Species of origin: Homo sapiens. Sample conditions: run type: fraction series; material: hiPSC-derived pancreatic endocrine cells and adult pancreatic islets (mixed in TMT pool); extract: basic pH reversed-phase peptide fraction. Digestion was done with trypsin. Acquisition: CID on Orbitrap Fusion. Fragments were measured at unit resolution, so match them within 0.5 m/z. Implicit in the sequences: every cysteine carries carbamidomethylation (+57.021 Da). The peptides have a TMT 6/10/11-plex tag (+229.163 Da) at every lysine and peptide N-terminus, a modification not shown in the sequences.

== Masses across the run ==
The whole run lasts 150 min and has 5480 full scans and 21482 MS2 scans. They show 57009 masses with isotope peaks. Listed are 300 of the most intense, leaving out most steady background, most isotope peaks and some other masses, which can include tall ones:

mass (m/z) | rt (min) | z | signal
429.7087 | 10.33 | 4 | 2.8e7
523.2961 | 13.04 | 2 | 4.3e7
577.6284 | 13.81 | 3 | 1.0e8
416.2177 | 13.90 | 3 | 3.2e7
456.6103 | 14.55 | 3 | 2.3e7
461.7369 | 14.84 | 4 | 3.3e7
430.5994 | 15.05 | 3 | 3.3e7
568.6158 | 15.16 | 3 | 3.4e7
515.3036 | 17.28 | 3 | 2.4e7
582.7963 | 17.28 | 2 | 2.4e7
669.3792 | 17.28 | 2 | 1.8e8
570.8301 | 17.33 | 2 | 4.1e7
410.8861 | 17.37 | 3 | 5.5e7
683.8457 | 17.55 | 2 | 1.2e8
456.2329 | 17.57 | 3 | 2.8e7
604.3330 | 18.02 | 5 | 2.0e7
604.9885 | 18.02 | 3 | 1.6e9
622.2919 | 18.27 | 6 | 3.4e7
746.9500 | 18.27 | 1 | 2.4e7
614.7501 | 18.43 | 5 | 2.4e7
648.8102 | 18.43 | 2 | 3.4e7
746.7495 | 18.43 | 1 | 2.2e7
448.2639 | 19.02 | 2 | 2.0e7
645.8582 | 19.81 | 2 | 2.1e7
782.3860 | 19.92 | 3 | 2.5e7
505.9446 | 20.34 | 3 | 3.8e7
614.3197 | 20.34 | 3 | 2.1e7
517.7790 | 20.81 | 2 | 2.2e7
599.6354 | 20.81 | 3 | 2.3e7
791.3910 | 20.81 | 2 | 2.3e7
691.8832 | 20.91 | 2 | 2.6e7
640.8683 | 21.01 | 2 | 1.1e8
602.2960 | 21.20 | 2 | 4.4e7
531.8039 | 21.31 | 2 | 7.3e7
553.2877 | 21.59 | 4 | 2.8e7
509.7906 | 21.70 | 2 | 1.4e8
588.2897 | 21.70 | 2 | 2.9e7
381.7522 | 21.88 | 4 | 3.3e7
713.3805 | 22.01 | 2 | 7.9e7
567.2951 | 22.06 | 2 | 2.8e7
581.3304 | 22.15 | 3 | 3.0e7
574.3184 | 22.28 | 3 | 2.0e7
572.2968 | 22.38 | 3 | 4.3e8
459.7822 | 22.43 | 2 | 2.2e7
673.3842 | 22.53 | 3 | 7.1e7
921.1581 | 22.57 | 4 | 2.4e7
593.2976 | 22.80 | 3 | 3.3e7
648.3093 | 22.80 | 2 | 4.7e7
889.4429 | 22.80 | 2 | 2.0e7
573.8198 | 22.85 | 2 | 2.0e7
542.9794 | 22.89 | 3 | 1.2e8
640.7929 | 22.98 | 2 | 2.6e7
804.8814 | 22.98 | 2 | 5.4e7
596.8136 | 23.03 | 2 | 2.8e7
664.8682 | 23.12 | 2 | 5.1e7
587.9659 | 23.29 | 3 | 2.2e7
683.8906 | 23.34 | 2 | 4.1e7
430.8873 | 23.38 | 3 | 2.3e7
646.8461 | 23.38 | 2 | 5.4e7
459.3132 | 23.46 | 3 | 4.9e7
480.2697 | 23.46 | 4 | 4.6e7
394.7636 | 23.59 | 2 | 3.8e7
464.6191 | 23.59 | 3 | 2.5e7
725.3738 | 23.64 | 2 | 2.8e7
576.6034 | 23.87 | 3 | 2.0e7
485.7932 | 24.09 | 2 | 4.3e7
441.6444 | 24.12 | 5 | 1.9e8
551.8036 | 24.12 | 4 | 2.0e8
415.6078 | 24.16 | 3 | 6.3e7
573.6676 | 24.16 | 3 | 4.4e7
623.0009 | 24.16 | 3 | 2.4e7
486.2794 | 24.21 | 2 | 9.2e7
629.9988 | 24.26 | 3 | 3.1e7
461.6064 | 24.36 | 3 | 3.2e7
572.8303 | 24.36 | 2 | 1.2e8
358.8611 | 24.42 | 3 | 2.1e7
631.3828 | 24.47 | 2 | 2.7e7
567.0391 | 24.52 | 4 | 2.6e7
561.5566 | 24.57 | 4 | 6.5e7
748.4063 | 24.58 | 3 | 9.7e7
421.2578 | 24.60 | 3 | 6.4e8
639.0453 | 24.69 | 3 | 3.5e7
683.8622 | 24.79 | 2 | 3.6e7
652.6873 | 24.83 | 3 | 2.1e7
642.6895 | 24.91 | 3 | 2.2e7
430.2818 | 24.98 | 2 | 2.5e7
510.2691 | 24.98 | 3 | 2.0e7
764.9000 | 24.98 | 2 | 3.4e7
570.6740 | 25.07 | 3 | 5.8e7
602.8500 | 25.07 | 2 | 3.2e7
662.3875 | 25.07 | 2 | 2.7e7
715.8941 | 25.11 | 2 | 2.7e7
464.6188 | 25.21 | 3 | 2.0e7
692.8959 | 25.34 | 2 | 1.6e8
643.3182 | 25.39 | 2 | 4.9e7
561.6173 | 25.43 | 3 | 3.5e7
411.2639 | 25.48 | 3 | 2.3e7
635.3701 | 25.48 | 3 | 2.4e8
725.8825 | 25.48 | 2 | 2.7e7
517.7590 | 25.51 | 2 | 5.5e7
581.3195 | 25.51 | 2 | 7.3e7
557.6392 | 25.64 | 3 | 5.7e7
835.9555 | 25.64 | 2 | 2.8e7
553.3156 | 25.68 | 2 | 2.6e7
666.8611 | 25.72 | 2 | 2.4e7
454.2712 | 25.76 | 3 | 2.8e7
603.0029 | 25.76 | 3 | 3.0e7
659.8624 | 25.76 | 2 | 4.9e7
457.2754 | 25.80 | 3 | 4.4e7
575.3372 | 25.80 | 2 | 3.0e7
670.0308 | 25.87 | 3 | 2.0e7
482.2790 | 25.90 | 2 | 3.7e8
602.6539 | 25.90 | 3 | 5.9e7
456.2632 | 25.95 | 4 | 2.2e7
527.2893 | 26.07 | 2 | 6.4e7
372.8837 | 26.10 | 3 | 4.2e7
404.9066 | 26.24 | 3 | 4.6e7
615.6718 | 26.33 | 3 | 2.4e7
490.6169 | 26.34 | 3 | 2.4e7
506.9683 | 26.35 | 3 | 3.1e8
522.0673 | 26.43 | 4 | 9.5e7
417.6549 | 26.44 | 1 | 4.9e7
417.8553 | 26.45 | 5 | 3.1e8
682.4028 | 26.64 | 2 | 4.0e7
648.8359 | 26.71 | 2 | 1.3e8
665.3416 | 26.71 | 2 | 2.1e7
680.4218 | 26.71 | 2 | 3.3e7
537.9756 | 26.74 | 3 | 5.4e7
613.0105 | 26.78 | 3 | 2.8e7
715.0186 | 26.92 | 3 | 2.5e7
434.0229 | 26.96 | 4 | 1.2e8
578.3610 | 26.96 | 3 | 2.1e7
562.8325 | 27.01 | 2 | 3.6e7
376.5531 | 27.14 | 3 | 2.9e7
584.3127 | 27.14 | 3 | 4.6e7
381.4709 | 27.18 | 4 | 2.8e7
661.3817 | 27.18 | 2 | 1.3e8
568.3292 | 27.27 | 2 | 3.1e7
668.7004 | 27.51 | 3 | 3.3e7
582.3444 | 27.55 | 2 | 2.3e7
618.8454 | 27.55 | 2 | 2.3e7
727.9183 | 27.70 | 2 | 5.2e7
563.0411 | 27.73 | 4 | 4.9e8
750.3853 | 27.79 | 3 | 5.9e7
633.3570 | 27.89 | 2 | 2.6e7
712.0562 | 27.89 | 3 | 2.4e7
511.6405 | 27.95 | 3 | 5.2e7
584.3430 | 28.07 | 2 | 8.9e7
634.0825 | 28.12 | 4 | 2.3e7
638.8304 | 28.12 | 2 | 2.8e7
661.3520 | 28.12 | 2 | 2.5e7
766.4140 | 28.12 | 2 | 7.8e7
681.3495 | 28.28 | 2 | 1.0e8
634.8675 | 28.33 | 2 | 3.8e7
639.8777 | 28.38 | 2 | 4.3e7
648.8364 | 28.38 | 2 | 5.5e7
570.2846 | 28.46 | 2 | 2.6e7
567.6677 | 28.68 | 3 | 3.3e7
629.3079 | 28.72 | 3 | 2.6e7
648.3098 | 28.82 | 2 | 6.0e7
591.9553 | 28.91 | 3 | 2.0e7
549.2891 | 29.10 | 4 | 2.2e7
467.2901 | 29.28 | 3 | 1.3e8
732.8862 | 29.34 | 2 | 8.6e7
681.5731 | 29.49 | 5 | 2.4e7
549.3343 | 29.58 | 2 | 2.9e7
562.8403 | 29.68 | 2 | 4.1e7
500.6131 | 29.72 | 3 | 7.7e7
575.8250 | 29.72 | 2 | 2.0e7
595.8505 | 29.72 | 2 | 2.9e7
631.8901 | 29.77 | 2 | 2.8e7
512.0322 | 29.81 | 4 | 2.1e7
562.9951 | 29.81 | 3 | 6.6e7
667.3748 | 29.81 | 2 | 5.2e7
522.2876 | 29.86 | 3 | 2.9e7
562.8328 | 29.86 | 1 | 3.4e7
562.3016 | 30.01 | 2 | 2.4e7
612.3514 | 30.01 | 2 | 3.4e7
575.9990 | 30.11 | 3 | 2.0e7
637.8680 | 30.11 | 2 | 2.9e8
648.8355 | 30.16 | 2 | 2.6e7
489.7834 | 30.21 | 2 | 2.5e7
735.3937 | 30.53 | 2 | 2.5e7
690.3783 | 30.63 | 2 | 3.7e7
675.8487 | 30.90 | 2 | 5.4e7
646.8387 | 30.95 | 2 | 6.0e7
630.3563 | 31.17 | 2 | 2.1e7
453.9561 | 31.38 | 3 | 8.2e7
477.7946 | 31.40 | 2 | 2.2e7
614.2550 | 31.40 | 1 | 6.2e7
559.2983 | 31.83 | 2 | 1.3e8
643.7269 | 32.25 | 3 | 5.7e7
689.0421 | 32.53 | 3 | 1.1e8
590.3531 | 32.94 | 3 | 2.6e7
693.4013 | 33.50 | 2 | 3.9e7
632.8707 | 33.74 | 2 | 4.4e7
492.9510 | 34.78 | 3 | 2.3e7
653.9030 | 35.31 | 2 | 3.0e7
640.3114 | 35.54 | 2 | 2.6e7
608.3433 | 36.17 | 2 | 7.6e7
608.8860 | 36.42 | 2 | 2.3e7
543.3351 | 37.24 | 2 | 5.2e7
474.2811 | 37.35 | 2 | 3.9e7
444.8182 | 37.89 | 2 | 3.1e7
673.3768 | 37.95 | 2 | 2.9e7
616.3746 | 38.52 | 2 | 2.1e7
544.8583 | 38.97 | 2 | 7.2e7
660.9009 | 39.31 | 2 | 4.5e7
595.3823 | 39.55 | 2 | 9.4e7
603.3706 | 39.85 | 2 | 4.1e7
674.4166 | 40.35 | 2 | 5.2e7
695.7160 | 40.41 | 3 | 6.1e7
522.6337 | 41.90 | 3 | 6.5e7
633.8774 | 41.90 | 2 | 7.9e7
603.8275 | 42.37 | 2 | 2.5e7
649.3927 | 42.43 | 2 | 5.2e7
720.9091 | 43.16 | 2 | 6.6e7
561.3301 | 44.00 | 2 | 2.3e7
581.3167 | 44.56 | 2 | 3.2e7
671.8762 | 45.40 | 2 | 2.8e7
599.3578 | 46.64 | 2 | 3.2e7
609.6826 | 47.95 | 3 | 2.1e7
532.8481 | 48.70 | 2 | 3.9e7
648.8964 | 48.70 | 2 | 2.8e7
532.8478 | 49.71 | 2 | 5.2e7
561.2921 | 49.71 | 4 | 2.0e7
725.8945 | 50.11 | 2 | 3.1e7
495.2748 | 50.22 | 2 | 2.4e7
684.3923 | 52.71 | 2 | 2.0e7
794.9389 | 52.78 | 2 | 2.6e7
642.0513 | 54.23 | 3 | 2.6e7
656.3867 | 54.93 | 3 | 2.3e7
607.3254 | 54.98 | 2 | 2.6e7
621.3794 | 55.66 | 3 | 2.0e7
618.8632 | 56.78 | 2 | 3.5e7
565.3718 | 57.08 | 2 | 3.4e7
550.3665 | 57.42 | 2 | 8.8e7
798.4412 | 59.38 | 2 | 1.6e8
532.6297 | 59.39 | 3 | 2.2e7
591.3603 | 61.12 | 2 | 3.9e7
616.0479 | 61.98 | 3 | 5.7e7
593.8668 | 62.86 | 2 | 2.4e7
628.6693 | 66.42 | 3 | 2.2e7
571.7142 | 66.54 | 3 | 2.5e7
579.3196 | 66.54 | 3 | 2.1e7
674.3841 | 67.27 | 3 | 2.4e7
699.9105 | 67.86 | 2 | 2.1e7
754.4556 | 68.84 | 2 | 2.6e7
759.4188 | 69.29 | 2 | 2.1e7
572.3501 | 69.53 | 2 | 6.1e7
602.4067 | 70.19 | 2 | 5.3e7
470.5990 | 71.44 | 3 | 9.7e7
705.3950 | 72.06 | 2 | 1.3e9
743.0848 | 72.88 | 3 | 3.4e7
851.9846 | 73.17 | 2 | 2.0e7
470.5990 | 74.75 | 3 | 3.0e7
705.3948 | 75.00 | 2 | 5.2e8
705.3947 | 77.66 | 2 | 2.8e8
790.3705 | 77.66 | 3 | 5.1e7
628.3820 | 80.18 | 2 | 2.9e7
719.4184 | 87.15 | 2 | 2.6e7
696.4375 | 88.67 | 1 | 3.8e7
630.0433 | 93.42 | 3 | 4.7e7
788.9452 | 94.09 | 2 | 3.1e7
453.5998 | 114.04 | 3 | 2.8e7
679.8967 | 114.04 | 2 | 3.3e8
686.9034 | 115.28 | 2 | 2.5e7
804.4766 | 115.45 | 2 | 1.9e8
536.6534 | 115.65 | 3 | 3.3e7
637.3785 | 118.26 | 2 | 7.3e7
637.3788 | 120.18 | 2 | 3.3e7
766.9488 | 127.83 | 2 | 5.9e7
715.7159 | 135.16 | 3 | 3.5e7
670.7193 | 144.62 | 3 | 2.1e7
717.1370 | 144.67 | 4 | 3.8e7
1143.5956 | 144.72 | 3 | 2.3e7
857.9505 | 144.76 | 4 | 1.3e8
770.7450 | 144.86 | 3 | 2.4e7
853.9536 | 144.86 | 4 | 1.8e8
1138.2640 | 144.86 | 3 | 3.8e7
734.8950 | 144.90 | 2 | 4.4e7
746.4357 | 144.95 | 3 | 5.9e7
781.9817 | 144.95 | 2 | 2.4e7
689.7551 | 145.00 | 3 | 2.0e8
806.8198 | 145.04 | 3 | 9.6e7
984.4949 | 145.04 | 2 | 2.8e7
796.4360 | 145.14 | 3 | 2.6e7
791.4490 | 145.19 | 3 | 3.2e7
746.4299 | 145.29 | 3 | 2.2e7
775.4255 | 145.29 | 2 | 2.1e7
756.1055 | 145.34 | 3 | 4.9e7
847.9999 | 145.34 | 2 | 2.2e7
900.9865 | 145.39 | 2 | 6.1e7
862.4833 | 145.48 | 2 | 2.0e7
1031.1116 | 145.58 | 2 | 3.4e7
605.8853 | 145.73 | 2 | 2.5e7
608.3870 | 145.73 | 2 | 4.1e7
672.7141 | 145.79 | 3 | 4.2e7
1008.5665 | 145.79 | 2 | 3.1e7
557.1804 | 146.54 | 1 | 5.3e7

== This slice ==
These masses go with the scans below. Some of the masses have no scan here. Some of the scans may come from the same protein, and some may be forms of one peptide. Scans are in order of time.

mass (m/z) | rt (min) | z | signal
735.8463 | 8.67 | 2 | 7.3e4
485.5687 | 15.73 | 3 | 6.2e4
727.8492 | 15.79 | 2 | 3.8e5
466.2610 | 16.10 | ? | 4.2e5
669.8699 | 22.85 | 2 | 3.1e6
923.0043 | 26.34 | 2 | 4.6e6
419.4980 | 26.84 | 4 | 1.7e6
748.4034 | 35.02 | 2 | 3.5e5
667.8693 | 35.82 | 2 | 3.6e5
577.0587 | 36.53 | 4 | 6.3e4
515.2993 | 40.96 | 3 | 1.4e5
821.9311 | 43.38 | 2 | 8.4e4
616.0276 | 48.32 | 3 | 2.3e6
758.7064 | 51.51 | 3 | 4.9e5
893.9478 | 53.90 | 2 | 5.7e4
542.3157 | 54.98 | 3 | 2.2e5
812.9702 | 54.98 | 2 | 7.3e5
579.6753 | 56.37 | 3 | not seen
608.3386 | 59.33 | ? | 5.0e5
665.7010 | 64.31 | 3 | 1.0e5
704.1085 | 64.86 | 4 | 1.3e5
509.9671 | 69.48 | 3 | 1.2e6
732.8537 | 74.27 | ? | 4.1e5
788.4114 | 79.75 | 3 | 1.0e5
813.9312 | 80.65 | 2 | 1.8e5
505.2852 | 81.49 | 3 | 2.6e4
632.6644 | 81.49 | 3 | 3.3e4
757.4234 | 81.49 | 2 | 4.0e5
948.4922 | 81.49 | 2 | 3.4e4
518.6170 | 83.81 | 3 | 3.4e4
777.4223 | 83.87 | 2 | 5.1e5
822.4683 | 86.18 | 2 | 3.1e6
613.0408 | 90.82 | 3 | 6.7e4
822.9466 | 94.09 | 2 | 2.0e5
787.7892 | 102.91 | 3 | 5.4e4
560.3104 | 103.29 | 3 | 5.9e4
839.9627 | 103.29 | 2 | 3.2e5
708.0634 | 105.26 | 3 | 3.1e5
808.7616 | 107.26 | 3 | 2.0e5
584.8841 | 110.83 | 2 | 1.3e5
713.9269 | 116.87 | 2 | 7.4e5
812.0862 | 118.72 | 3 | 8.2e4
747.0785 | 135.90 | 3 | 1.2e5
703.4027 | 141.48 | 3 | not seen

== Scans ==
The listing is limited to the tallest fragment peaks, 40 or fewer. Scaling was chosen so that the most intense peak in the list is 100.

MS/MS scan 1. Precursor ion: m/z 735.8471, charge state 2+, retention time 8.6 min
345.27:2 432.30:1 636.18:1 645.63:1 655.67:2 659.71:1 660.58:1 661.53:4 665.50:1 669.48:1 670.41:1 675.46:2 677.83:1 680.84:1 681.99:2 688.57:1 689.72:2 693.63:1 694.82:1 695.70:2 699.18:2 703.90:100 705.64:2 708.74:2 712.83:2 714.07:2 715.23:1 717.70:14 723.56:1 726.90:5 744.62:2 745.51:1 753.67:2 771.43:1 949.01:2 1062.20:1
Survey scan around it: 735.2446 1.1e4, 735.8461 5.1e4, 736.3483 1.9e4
Match: DSQM(ox)QNPYSR
Conf.: highly likely, 90%
Fragment assignments: prec-H2O²⁺ = 726.90

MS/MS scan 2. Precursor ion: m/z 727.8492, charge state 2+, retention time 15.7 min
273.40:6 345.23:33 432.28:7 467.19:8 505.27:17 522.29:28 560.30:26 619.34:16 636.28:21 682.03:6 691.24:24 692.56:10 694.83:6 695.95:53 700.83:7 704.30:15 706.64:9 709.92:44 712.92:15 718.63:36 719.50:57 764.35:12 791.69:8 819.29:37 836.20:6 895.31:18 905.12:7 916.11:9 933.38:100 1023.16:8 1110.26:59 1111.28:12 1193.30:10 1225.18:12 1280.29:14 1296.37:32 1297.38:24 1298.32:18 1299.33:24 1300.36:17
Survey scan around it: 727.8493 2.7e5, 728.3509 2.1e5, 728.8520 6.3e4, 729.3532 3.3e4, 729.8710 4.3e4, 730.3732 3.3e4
Match: DSQMQNPYSR
Conf.: almost certain, 99%
Fragment assignments: y4 = 522.29 | y5 = 636.28 | y6 = 764.35 | y7 = 895.31 | y9 = 1110.26 | b1 = 345.23 | b2 = 432.28 | b3 = 560.30 | b4 = 691.24 | b5 = 819.29 | b6 = 933.38 | b8 = 1193.30 | b9 = 1280.29 | y4-NH3 = 505.27 | y5-NH3 = 619.34 | prec-H2O²⁺ = 718.63 | y9 13C = 1111.28

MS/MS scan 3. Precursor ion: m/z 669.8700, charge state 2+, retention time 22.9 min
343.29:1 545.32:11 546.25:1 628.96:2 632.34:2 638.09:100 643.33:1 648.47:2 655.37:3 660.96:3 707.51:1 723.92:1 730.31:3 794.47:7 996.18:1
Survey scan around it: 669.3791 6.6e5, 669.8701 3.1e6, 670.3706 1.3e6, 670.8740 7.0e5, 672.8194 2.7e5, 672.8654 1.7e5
Match: LSDSPSM(ox)K
Conf.: highly likely, 90%
Fragment assignments: y5 = 794.47 | b1 = 343.29 | b3 = 545.32 | b4 = 632.34 | prec-H2O²⁺ = 660.96 | b3 13C = 546.25

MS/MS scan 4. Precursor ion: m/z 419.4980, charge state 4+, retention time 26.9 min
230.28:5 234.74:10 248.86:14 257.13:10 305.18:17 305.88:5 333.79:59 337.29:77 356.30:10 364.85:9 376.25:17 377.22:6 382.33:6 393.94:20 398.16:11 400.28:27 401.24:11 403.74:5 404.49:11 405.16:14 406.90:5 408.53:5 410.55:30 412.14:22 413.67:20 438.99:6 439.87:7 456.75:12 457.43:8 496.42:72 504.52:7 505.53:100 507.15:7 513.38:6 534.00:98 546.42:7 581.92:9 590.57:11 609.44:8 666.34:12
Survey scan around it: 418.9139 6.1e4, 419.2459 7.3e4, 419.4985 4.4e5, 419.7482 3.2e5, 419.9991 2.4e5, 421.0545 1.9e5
Match: EHLGPLASGAHK
Conf.: almost certain, 99%
Fragment assignments: y1 = 376.25 | y2 = 513.38 | y2²⁺ = 257.13 | y5²⁺ = 364.85 | y6²⁺ = 400.28 | y7²⁺ = 456.75 | y8²⁺ = 505.53 | y8³⁺ = 337.29 | y9²⁺ = 534.00 | y10²⁺ = 590.57 | b2²⁺ = 248.86 | b3 = 609.44 | b4 = 666.34 | b4²⁺ = 333.79 | b5²⁺ = 382.33 | b6²⁺ = 438.99 | b9²⁺ = 546.42 | b3²⁺ or y7³⁺ = 305.18 | b2 or y8-H2O²⁺ = 496.42 | y1 13C = 377.22

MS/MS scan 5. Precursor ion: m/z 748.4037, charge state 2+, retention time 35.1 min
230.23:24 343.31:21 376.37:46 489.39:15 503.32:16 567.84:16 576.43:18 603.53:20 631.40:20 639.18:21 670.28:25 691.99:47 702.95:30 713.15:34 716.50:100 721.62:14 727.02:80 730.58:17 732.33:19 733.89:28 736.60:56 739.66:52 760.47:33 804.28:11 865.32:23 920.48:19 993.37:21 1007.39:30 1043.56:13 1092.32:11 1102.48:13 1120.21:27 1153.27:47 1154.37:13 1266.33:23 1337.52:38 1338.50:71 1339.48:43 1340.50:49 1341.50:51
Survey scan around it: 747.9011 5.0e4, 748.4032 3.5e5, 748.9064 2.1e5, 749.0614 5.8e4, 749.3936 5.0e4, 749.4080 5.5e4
Match: LCQECSIK
Conf.: almost certain, 99%
Fragment assignments: y1 = 376.37 | y2 = 489.39 | y3 = 576.43 | y4 = 736.60 | y5 = 865.32 | y6 = 993.37 | y7 = 1153.27 | b1 = 343.31 | b2 = 503.32 | b3 = 631.40 | b4 = 760.47 | b5 = 920.48 | b6 = 1007.39 | b7-H2O = 1102.48 | a3 = 603.53 | a4 = 732.33 | prec-H2O²⁺ = 739.66 | y7 13C = 1154.37

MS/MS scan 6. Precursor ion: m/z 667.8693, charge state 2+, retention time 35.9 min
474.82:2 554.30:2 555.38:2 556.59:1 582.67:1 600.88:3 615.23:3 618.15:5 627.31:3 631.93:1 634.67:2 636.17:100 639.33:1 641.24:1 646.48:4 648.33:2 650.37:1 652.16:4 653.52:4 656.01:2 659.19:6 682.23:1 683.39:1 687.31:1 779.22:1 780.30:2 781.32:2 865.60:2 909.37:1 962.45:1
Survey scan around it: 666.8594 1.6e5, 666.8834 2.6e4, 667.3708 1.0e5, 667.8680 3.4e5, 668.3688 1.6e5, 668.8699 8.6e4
Match: NTLENM(ox)LVR
Conf.: about even, 60%
Fragment assignments: y5 = 648.33

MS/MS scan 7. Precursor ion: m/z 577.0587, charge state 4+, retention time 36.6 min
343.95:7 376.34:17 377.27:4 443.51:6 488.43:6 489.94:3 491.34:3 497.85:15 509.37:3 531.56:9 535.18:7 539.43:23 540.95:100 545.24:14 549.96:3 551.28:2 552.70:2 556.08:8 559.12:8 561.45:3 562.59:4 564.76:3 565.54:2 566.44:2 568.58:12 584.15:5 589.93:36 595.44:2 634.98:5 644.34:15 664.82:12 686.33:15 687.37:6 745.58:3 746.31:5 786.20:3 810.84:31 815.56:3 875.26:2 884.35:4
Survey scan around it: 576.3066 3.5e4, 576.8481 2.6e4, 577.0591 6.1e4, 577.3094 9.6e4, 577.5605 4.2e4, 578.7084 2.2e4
Match: ARPPGPHSSPNYEFYK
Conf.: almost certain, 99%
Fragment assignments: y1 = 376.34 | y2 = 539.43 | y3 = 686.33 | y4 = 815.56 | b9²⁺ = 559.12 | b11²⁺ = 664.82 | b12³⁺ = 497.85 | b13²⁺ = 810.84 | b13³⁺ = 540.95 | b14³⁺ = 589.93 | b15³⁺ = 644.34 | y1 13C = 377.27 | y3 13C = 687.37

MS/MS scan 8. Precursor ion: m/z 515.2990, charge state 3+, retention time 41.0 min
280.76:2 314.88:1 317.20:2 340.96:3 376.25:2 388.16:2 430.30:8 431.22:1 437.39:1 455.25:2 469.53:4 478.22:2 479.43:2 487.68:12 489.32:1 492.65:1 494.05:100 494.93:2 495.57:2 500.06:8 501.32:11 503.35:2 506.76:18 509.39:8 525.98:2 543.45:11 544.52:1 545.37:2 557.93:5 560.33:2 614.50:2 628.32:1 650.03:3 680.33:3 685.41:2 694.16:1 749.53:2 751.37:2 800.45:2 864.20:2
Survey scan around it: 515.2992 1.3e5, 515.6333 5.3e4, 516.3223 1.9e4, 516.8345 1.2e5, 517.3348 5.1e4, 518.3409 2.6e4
Match: TTITM(ox)AHLLAAR
Conf.: almost certain, 99%
Fragment assignments: y3 = 317.20 | y4 = 430.30 | y5 = 543.45 | y6 = 680.33 | y6²⁺ = 340.96 | y7²⁺ = 376.25 | b7²⁺ = 501.32 | b8²⁺ = 557.93 | b9²⁺ = 614.50 | b10²⁺ = 650.03 | prec-H2O³⁺ = 509.39 | y4 13C = 431.22 | y5 13C = 544.52

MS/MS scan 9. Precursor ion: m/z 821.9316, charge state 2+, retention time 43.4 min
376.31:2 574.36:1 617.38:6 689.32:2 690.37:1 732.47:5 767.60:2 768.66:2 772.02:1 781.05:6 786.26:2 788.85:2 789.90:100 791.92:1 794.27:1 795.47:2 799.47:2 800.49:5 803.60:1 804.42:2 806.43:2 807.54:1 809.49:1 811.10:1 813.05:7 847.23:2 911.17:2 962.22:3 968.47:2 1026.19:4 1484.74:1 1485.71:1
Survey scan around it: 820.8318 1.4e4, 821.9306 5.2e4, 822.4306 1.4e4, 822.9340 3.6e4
Match: TGFNM(ox)DDLQK
Conf.: highly likely, 90%
Fragment assignments: y3 = 617.38 | y4 = 732.47 | b6 = 911.17 | b7 = 1026.19 | prec-H2O²⁺ = 813.05

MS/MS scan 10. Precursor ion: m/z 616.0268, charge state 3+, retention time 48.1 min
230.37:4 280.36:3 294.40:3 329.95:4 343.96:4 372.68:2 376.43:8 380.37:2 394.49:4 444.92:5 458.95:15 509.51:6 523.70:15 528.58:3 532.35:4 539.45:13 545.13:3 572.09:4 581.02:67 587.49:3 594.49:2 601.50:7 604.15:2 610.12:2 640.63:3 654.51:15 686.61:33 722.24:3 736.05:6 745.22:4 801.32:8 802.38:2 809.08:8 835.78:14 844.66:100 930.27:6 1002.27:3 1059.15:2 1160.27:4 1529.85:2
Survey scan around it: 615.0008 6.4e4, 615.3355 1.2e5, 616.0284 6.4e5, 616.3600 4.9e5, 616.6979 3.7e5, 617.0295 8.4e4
Match: KVTEEDFYK
Conf.: almost certain, 99%
Fragment assignments: y1 = 376.43 | y2 = 539.45 | y4 = 801.32 | b1 = 587.49 | b1²⁺ = 294.40 | b3²⁺ = 394.49 | b4²⁺ = 458.95 | b5²⁺ = 523.70 | b7²⁺ = 654.51 | b8²⁺ = 736.05 | y7²⁺ or b6²⁺ = 581.02 | b2 or y3 = 686.61 | prec-H2O³⁺ = 610.12 | y4 13C = 802.38

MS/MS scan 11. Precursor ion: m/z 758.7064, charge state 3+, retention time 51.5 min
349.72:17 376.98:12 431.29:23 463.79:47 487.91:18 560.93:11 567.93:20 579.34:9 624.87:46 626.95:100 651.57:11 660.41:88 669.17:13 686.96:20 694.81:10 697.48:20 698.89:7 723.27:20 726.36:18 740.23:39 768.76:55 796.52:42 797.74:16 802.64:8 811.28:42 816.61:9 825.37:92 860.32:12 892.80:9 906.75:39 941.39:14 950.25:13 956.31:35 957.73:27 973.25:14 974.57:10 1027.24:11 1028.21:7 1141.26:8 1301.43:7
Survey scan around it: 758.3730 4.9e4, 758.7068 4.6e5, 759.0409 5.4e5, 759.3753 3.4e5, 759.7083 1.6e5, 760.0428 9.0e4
Match: DGTGHYLCNACGLYSK
Conf.: almost certain, 99%
Fragment assignments: y5 = 796.52 | y6 = 956.31 | y9²⁺ = 651.57 | b5 = 697.48 | b6 = 860.32 | b11²⁺ = 740.23 | b12²⁺ = 768.76 | b13²⁺ = 825.37 | b14²⁺ = 906.75 | b15²⁺ = 950.25 | y10-H2O²⁺ = 698.89

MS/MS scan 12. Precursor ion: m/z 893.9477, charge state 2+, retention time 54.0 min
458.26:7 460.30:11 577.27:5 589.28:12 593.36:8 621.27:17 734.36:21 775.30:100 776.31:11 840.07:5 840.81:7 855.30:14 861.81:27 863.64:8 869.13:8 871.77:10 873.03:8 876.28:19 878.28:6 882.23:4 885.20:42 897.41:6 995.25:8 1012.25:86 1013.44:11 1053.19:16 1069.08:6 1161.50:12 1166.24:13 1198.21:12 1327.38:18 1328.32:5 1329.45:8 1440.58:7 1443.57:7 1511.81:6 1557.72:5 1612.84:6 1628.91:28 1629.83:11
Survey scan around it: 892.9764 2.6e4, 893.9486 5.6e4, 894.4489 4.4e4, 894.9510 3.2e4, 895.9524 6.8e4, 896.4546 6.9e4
Match: NNYLYDGEEIATR
Conf.: almost certain, 99%
Fragment assignments: y4 = 460.30 | y5 = 589.28 | y7 = 775.30 | y9 = 1053.19 | y10 = 1166.24 | y11 = 1329.45 | y12 = 1443.57 | b2 = 458.26 | b3 = 621.27 | b4 = 734.36 | b5 = 897.41 | b6 = 1012.25 | b8 = 1198.21 | b9 = 1327.38 | b10 = 1440.58 | b12 = 1612.84 | b6-NH3 = 995.25 | a3 = 593.36 | a5 = 869.13 | prec-H2O²⁺ = 885.20 | y7 13C = 776.31 | b6 13C = 1013.44 | b9 13C = 1328.32

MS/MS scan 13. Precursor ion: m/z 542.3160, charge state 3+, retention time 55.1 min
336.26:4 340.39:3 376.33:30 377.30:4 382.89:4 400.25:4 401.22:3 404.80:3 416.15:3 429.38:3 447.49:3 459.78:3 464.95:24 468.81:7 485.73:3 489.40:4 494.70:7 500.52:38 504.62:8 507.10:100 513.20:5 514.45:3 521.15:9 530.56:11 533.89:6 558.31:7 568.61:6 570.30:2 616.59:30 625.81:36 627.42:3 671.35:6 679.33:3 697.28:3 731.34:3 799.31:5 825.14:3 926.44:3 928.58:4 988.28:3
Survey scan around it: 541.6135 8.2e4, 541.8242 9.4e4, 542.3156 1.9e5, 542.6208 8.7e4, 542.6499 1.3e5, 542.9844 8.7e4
Match: AGTVLQEASYK
Conf.: almost certain, 99%
Fragment assignments: y1 = 376.33 | y4 = 697.28 | b4 = 558.31 | b5 = 671.35 | b5²⁺ = 336.26 | b6 = 799.31 | b6²⁺ = 400.25 | b7 = 928.58 | b7²⁺ = 464.95 | b8²⁺ = 500.52 | b10²⁺ = 625.81 | y2-H2O = 521.15 | y4-H2O = 679.33 | b10-H2O²⁺ = 616.59 | y1 13C = 377.30

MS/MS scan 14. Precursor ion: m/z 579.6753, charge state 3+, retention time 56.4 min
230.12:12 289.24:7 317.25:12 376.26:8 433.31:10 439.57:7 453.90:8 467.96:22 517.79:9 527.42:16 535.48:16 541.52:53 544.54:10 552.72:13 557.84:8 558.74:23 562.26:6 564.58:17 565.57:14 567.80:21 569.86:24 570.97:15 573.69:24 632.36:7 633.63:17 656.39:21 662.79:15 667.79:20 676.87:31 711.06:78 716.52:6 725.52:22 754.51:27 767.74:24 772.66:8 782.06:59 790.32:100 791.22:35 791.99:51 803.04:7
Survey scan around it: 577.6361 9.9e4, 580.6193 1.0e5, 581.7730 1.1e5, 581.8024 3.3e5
Match: SPYKFPSSPLR
Conf.: almost certain, 99%
Fragment assignments: y6 = 656.39 | y9²⁺ = 662.79 | y10²⁺ = 711.06 | b1 = 317.25 | b4²⁺ = 467.96 | b5²⁺ = 541.52 | b7²⁺ = 633.63 | b8²⁺ = 676.87 | b9²⁺ = 725.52 | b10²⁺ = 782.06 | b9-H2O²⁺ = 716.52 | a1 = 289.24 | prec-H2O³⁺ = 573.69

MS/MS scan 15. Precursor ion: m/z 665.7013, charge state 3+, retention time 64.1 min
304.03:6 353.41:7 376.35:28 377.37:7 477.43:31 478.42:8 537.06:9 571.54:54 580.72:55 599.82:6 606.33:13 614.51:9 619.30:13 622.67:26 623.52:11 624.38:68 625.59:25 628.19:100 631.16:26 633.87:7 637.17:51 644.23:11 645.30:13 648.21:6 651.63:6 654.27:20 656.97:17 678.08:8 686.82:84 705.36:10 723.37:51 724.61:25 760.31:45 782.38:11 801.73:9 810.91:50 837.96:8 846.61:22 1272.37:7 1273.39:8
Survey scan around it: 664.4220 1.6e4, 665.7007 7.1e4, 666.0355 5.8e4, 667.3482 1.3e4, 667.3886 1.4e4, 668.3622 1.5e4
Match: none found

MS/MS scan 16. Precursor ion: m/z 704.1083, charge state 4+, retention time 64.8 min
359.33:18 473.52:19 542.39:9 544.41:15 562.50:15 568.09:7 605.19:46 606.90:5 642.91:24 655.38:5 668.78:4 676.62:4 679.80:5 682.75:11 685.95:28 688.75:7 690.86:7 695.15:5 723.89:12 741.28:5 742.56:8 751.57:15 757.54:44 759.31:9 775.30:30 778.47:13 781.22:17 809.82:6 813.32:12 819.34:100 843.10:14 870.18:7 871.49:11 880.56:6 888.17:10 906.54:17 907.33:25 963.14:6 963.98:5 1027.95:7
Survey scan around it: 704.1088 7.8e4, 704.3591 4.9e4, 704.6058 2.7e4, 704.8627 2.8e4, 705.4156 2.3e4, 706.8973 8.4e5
Match: KHEDDEPVFEQIENTANPSR
Conf.: almost certain, 99%
Fragment assignments: y3 = 359.33 | y4 = 473.52 | y5 = 544.41 | y7 = 759.31 | b5²⁺ = 542.39 | b6²⁺ = 606.90 | b7²⁺ = 655.38 | b9²⁺ = 778.47 | b10²⁺ = 843.10 | b10³⁺ = 562.50 | b11²⁺ = 907.33 | b11³⁺ = 605.19 | b12³⁺ = 642.91 | b13³⁺ = 685.95 | b14³⁺ = 723.89 | b15³⁺ = 757.54 | b16³⁺ = 781.22 | b17³⁺ = 819.34 | y8-NH3 = 871.49

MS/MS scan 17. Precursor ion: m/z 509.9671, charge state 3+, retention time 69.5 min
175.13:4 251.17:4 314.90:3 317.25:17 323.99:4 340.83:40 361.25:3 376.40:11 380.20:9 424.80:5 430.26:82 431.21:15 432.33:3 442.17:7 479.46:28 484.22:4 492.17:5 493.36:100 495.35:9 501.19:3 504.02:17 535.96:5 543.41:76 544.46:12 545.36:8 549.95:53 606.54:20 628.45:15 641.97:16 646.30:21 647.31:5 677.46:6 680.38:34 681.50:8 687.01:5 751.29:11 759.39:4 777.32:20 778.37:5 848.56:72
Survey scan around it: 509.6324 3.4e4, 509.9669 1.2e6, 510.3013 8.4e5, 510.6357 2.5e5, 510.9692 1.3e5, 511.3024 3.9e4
Against scan 8, this peptide measures about 16.00 Da lighter. Shared peaks include that scan's y3, y4, y5, y6, y6²⁺ and y7²⁺. Moved by the same mass, divided by the ion's charge: scan 8's b7²⁺ to 493.36, b8²⁺ to 549.95, b9²⁺ to 606.54, b10²⁺ to 641.97.
Match: TTITMAHLLAAR
Conf.: almost certain, 99%
Fragment assignments: y1 = 175.13 | y3 = 317.25 | y4 = 430.26 | y5 = 543.41 | y6 = 680.38 | y6²⁺ = 340.83 | y7 = 751.29 | y7²⁺ = 376.40 | y9²⁺ = 492.17 | b4 = 646.30 | b5 = 777.32 | b6 = 848.56 | b6²⁺ = 424.80 | b7²⁺ = 493.36 | b8²⁺ = 549.95 | b9²⁺ = 606.54 | b10²⁺ = 641.97 | b11²⁺ = 677.46 | b4-H2O = 628.45 | b5-H2O = 759.39 | prec-H2O³⁺ = 504.02 | y4 13C = 431.21 | y5 13C = 544.46 | b4 13C = 647.31 | y6 13C = 681.50 | b5 13C = 778.37

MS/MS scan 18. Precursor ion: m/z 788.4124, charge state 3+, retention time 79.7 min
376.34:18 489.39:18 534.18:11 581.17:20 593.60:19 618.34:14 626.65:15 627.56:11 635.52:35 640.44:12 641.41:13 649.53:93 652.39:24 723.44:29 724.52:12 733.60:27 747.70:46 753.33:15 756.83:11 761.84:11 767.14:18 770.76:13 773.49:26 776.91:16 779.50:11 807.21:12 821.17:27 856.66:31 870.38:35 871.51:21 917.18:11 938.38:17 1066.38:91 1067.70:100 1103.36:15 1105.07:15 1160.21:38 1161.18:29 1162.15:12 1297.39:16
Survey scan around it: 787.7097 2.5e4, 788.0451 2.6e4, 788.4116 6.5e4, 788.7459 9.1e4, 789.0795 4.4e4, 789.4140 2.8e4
Match: CEVNGQNEHPVFAYLK
Conf.: almost certain, 99%
Fragment assignments: y1 = 376.34 | y2 = 489.39 | y3 = 652.39 | y4 = 723.44 | y5 = 870.38 | y7 = 1066.38 | b3 = 618.34 | b6 = 917.18 | b8 = 1160.21 | b8²⁺ = 581.17 | b9 = 1297.39 | b9²⁺ = 649.53 | b11²⁺ = 747.70 | b12²⁺ = 821.17 | b13²⁺ = 856.66 | b14²⁺ = 938.38 | b9-H2O²⁺ = 640.44 | y4 13C = 724.52 | y5 13C = 871.51 | b8 13C = 1161.18

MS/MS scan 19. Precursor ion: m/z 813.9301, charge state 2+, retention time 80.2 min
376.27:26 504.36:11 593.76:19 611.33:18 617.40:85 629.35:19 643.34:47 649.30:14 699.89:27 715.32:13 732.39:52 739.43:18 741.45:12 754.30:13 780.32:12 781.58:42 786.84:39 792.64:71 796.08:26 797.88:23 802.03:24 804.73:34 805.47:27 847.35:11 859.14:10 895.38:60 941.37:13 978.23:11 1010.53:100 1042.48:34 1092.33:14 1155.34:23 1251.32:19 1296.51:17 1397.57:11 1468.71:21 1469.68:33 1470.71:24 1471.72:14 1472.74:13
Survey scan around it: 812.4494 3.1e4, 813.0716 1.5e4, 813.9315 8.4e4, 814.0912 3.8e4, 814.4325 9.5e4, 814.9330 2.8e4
Against scan 9, the neutral mass is about 16.00 Da lighter. The peaks in common include scan 9's y3 and y4. Shifted by that mass: scan 9's b6 to 895.38, b7 to 1010.53.
Match: TGFNMDDLQK
Conf.: almost certain, 99%
Fragment assignments: y1 = 376.27 | y2 = 504.36 | y3 = 617.40 | y4 = 732.39 | y5 = 847.35 | y9 = 1296.51 | b4 = 649.30 | b5 = 780.32 | b6 = 895.38 | b7 = 1010.53 | y4-NH3 = 715.32 | y8-H2O²⁺ = 611.33 | prec-H2O²⁺ = 804.73

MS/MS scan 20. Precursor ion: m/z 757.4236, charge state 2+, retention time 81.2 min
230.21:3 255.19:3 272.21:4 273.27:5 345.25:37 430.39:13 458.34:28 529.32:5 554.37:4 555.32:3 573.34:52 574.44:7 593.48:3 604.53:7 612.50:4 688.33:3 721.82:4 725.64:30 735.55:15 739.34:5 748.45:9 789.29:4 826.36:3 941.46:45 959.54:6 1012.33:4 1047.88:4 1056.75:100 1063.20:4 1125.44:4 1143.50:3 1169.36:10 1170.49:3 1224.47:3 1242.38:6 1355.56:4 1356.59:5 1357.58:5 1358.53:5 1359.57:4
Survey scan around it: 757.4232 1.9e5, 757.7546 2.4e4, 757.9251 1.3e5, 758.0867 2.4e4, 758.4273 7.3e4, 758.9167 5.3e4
Match: DIPGLTDTTVPR
Conf.: almost certain, 99%
Fragment assignments: y2 = 272.21 | y5 = 573.34 | y6 = 688.33 | y7 = 789.29 | y9 = 959.54 | y10 = 1056.75 | y11 = 1169.36 | b1 = 345.25 | b2 = 458.34 | b4 = 612.50 | b5 = 725.64 | b6 = 826.36 | b7 = 941.46 | b9 = 1143.50 | y2-NH3 = 255.19 | a2 = 430.39 | prec-H2O²⁺ = 748.45 | y5 13C = 574.44 | y11 13C = 1170.49

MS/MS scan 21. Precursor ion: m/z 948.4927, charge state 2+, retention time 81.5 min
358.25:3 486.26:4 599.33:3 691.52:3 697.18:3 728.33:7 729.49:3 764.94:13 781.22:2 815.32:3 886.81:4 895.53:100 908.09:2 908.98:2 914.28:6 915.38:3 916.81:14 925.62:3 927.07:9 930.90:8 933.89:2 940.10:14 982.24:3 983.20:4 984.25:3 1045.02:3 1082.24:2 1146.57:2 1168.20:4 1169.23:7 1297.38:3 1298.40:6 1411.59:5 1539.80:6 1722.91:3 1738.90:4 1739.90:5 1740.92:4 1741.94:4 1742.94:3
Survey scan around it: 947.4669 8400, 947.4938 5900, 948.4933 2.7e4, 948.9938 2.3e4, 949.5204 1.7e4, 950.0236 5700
Match: QQLESVSNGWTVYR
Conf.: almost certain, 99%
Fragment assignments: y6 = 781.22 | y7 = 895.53 | y8 = 982.24 | y11 = 1297.38 | b1 = 358.25 | b2 = 486.26 | b3 = 599.33 | b4 = 728.33 | b5 = 815.32 | b6 = 914.28 | b4 13C = 729.49 | b6 13C = 915.38

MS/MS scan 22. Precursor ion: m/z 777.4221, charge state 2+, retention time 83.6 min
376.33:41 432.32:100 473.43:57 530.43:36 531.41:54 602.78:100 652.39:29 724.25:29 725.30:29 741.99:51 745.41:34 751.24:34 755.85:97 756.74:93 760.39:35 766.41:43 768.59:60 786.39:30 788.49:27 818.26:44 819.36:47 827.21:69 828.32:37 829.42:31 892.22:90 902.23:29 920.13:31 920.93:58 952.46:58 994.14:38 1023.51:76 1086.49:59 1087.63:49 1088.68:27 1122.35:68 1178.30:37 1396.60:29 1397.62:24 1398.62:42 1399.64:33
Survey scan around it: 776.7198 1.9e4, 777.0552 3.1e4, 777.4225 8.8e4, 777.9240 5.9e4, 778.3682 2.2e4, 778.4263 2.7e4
Match: SDVAWNFEK
Conf.: almost certain, 99%
Fragment assignments: y1 = 376.33 | y3 = 652.39 | y4 = 766.41 | y5 = 952.46 | y6 = 1023.51 | y7 = 1122.35 | b2 = 432.32 | b3 = 531.41 | b5 = 788.49 | b6 = 902.23 | prec-H2O²⁺ = 768.59

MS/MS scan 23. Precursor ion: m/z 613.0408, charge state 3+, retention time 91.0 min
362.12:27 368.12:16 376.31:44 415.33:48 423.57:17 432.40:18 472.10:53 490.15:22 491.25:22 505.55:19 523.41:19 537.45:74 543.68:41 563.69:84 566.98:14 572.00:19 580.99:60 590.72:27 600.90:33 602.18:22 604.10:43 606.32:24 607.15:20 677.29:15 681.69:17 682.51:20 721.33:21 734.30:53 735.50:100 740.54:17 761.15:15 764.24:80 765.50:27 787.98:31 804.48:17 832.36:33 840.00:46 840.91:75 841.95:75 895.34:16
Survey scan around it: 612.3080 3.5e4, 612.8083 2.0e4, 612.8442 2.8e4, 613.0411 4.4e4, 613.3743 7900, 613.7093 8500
Match: LKELMSATEK
Conf.: almost certain, 99%
Fragment assignments: y1 = 376.31 | y3 = 606.32 | y4 = 677.29 | y5 = 764.24 | y6 = 895.34 | b3²⁺ = 415.33 | b4²⁺ = 472.10 | b5²⁺ = 537.45 | b6²⁺ = 580.99 | b2-H2O = 682.51 | b6-H2O²⁺ = 572.00

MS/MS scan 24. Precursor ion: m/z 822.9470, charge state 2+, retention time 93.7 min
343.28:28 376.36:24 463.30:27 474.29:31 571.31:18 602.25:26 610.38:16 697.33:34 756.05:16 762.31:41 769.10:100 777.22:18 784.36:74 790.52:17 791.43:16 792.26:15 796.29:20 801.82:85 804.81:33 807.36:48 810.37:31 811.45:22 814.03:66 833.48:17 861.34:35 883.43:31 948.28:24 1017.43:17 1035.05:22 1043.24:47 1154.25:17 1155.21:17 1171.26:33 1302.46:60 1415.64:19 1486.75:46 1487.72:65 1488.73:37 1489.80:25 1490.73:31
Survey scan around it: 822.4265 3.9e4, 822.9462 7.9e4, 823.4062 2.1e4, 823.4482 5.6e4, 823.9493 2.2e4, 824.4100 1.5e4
Match: LMQCVSSFSK
Conf.: almost certain, 99%
Fragment assignments: y1 = 376.36 | y2 = 463.30 | y3 = 610.38 | y4 = 697.33 | y5 = 784.36 | y6 = 883.43 | y7 = 1043.24 | y8 = 1171.26 | y9 = 1302.46 | b1 = 343.28 | b2 = 474.29 | b3 = 602.25 | b4 = 762.31 | b5 = 861.34 | b6 = 948.28 | b7-H2O = 1017.43 | a5 = 833.48 | prec-H2O²⁺ = 814.03

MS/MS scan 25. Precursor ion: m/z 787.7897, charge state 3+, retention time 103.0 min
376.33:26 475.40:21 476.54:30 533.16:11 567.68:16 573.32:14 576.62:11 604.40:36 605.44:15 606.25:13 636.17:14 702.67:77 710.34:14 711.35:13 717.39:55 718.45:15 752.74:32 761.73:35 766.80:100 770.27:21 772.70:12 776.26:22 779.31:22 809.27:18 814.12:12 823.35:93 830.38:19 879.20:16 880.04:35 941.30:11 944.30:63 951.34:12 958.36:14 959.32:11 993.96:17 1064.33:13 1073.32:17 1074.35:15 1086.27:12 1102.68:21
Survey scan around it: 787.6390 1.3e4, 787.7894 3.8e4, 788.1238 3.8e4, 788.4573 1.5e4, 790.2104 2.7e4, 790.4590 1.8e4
Match: TLEHLQLSHDQLLEVK
Conf.: almost certain, 99%
Fragment assignments: y1 = 376.33 | y2 = 475.40 | y3 = 604.40 | y4 = 717.39 | y5 = 830.38 | y6 = 958.36 | y11²⁺ = 770.27 | b3 = 573.32 | b4 = 710.34 | b6 = 951.34 | b6²⁺ = 476.54 | b8²⁺ = 576.62 | b10²⁺ = 702.67 | b11²⁺ = 766.80 | b14²⁺ = 944.30 | b15²⁺ = 993.96 | b12-H2O²⁺ = 814.12 | b5 or b12²⁺ = 823.35 | y3 13C = 605.44 | y4 13C = 718.45

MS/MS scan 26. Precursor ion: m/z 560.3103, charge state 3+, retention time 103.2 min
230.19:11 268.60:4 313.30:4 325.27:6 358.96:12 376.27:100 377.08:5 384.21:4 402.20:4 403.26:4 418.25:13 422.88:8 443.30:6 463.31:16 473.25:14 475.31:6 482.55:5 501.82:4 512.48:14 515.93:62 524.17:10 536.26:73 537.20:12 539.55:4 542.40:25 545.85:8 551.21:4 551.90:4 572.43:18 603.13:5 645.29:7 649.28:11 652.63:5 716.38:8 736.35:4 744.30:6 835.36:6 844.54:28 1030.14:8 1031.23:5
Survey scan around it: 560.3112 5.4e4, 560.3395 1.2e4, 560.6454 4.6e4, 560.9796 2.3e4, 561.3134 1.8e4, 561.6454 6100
Match: VNCIQWICK
Conf.: almost certain, 99%
Fragment assignments: y1 = 376.27 | y2 = 536.26 | y2²⁺ = 268.60 | y3 = 649.28 | y3²⁺ = 325.27 | y4 = 835.36 | y4²⁺ = 418.25 | y5²⁺ = 482.55 | b2 = 443.30 | b3 = 603.13 | b4 = 716.38 | b4²⁺ = 358.96 | b5 = 844.54 | b5²⁺ = 422.88 | b6²⁺ = 515.93 | b7²⁺ = 572.43 | y1 13C = 377.08 | y2 13C = 537.20

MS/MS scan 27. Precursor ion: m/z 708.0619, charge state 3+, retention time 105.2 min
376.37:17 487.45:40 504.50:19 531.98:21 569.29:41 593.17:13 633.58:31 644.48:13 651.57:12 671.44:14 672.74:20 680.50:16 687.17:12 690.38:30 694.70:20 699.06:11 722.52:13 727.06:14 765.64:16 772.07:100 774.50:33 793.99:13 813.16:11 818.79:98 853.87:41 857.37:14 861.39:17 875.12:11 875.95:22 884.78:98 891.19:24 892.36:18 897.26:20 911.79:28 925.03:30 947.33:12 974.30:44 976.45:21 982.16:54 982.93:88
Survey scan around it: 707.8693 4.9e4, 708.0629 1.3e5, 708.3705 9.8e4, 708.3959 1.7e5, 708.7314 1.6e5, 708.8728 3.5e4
Match: AADALGEEWKGYVVR
Conf.: almost certain, 99%
Fragment assignments: y5 = 593.17 | y7²⁺ = 569.29 | y8²⁺ = 633.58 | y12²⁺ = 818.79 | y14²⁺ = 911.79 | b3 = 487.45 | b5 = 671.44 | b7 = 857.37 | b10²⁺ = 765.64 | b11²⁺ = 793.99 | b13²⁺ = 925.03 | b14²⁺ = 974.30 | y13²⁺ or b12²⁺ = 875.95

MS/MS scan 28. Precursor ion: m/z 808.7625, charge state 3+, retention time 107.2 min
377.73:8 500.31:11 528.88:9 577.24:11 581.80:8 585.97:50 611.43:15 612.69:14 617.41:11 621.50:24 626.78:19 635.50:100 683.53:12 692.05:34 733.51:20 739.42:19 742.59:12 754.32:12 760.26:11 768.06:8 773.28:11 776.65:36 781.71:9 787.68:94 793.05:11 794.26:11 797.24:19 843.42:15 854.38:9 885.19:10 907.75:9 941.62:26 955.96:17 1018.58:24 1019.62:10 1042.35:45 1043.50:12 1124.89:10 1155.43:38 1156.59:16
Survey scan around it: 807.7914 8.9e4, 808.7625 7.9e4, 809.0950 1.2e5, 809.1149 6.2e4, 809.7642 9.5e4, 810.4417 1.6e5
Match: CNLHMNGNVITSDQPILLR
Conf.: almost certain, 99%
Fragment assignments: y5 = 611.43 | y6 = 739.42 | y7 = 854.38 | y8 = 941.62 | y9 = 1042.35 | y10 = 1155.43 | b3 = 617.41 | b4 = 754.32 | b4²⁺ = 377.73 | b5 = 885.19 | b6²⁺ = 500.31 | b7²⁺ = 528.88 | b8²⁺ = 585.97 | b9²⁺ = 635.50 | b10²⁺ = 692.05 | b11²⁺ = 742.59 | b13²⁺ = 843.42 | b14²⁺ = 907.75 | b15²⁺ = 955.96 | b11-H2O²⁺ = 733.51 | y9 13C = 1043.50 | y10 13C = 1156.59

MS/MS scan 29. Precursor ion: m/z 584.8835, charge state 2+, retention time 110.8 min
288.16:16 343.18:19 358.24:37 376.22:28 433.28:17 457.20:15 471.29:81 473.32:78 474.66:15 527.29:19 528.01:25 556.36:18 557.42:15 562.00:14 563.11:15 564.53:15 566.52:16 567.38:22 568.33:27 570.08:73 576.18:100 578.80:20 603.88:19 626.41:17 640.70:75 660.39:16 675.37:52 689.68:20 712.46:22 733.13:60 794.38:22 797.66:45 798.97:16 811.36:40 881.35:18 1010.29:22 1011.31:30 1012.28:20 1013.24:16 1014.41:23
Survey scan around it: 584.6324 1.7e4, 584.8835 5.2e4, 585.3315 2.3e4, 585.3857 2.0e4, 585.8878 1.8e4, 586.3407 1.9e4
Match: GALLPLSIR
Conf.: highly likely, 95%
Fragment assignments: y2 = 288.16 | y7 = 811.36 | b2 = 358.24 | b3 = 471.29 | b6 = 794.38 | b7 = 881.35 | y5-NH3 = 568.33 | prec-H2O²⁺ = 576.18

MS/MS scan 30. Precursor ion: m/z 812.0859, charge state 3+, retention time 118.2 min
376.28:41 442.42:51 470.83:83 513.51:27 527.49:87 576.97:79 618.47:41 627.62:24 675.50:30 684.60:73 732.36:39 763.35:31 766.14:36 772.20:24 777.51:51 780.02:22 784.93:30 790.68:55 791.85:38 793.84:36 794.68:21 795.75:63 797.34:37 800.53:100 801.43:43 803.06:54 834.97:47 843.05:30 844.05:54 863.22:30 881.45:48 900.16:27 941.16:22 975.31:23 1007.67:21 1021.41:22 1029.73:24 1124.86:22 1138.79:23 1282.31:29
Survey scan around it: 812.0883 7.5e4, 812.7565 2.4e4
Match: no peptide assigned

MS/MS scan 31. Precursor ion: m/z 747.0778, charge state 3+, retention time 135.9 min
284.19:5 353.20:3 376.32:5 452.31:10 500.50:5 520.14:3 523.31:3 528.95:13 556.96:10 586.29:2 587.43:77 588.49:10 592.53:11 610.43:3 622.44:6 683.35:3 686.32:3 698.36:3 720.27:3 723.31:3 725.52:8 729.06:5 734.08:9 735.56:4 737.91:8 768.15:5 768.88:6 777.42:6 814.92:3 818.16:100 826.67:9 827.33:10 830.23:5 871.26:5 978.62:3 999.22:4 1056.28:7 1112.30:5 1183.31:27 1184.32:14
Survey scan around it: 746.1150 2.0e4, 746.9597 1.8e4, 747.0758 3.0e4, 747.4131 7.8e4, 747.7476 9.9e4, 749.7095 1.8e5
Match: FM(ox)QTFVLAPEGSVPNK
Conf.: highly likely, 90%
Fragment assignments: y3 = 587.43 | y4 = 686.32 | y6 = 830.23 | y8 = 1056.28 | y8²⁺ = 528.95 | b6 = 999.22 | b7 = 1112.30 | b7²⁺ = 556.96 | b8 = 1183.31 | b8²⁺ = 592.53 | b11²⁺ = 734.08 | b12²⁺ = 777.42 | b13²⁺ = 827.33 | b12-H2O²⁺ = 768.15 | b13-H2O²⁺ = 818.16 | y3 13C = 588.49 | b8 13C = 1184.32

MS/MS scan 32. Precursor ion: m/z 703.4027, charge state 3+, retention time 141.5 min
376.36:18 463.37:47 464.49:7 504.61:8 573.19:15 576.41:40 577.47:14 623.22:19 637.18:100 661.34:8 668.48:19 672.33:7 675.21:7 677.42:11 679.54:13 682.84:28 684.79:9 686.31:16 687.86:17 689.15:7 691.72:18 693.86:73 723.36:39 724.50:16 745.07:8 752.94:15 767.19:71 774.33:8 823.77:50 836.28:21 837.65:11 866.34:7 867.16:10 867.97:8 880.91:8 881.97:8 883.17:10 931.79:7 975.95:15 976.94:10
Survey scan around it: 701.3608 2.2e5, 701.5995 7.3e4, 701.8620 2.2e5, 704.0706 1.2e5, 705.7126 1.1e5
Match: DRPASGSPFQLFLSK
Conf.: highly likely, 90%
Fragment assignments: y1 = 376.36 | y2 = 463.37 | y3 = 576.41 | y4 = 723.36 | b9²⁺ = 573.19 | b10²⁺ = 637.18 | b11²⁺ = 693.86 | b12²⁺ = 767.19 | b13²⁺ = 823.77 | b14²⁺ = 867.16 | y2 13C = 464.49 | y3 13C = 577.47 | y4 13C = 724.50

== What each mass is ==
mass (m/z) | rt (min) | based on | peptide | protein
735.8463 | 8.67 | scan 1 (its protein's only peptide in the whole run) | DSQM(ox)QNPYSR | MUC13 (rests on one peptide)
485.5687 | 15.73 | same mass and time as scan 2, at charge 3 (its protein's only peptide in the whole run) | DSQMQNPYSR | MUC13 (rests on one peptide)
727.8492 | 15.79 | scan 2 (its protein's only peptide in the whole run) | DSQMQNPYSR | MUC13 (rests on one peptide)
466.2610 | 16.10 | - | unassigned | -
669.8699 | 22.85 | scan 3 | LSDSPSM(ox)K | POLDIP3
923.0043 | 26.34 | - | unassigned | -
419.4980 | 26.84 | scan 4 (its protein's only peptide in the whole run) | EHLGPLASGAHK | LEFTY1 (or a close relative) (rests on one peptide)
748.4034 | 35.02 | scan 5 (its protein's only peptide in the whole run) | LCQECSIK | FRA10AC1 (rests on one peptide)
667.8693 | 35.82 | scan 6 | NTLENM(ox)LVR (uncertain) | ZMYM2, if the peptide is right
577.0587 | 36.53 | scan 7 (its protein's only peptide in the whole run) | ARPPGPHSSPNYEFYK | EFNB3 (rests on one peptide)
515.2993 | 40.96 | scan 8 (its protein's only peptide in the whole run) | TTITM(ox)AHLLAAR | FAM98B (rests on one peptide)
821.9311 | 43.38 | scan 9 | TGFNM(ox)DDLQK | MON2
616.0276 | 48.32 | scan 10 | KVTEEDFYK | CEL
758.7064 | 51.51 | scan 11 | DGTGHYLCNACGLYSK | GATA6
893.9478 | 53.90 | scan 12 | NNYLYDGEEIATR | CEL
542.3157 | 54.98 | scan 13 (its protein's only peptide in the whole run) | AGTVLQEASYK | CORO2A (rests on one peptide)
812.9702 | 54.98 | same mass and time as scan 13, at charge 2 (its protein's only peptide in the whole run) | AGTVLQEASYK | CORO2A (rests on one peptide)
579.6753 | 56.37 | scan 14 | SPYKFPSSPLR | RB1
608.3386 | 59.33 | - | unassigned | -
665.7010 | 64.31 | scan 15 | unassigned | -
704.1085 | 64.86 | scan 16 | KHEDDEPVFEQIENTANPSR | ZMYM2
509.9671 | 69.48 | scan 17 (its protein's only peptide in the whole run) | TTITMAHLLAAR | FAM98B (rests on one peptide)
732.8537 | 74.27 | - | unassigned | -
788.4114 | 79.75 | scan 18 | CEVNGQNEHPVFAYLK | GPX2
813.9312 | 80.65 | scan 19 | TGFNMDDLQK | MON2
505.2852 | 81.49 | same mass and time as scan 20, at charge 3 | DIPGLTDTTVPR | RPS6
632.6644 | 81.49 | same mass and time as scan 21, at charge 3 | QQLESVSNGWTVYR | INTS7
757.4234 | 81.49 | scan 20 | DIPGLTDTTVPR | RPS6
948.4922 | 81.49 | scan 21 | QQLESVSNGWTVYR | INTS7
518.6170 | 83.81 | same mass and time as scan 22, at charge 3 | SDVAWNFEK | GPX2
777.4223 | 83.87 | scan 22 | SDVAWNFEK | GPX2
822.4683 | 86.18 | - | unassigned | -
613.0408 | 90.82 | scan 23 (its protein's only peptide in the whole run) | LKELMSATEK | CEP131 (rests on one peptide)
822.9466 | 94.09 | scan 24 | LMQCVSSFSK | EXOC2
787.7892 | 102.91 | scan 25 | TLEHLQLSHDQLLEVK | HK2
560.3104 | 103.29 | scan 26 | VNCIQWICK | ELP2
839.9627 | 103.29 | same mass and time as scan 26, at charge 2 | VNCIQWICK | ELP2
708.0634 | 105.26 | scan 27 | AADALGEEWKGYVVR | RPS6
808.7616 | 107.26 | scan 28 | CNLHMNGNVITSDQPILLR | POLDIP3
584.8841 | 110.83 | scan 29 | GALLPLSIR | EXOC2
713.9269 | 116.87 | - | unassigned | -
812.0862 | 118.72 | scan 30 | unassigned | -
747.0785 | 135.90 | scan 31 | FM(ox)QTFVLAPEGSVPNK | G3BP2
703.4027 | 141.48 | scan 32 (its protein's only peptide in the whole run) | DRPASGSPFQLFLSK | UHRF1 (rests on one peptide)

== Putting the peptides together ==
- Scans 3 and 28: 2 peptides of Polymerase delta-interacting protein 3 (POLDIP3, Q9BY77). These scans cover residues 346-372 of its 421 residues.
- Scans 10 and 12: 2 peptides of Bile salt-activated lipase (CEL, P19835). These scans cover residues 141-153 and 358-366 of its 753 residues.
- Scans 18 and 22: 2 peptides of Glutathione peroxidase 2 (GPX2, P18283). These scans cover residues 105-120 and 148-156 of its 190 residues.
- Scans 20 and 27: 2 peptides of Small ribosomal subunit protein eS6 (RPS6, P62753). These scans cover residues 37-51 and 120-131 of its 249 residues.
- Scans 24 and 29: 2 peptides of Exocyst complex component 2 (EXOC2, Q96KP1). These scans cover residues 519-527 and 839-848 of its 924 residues.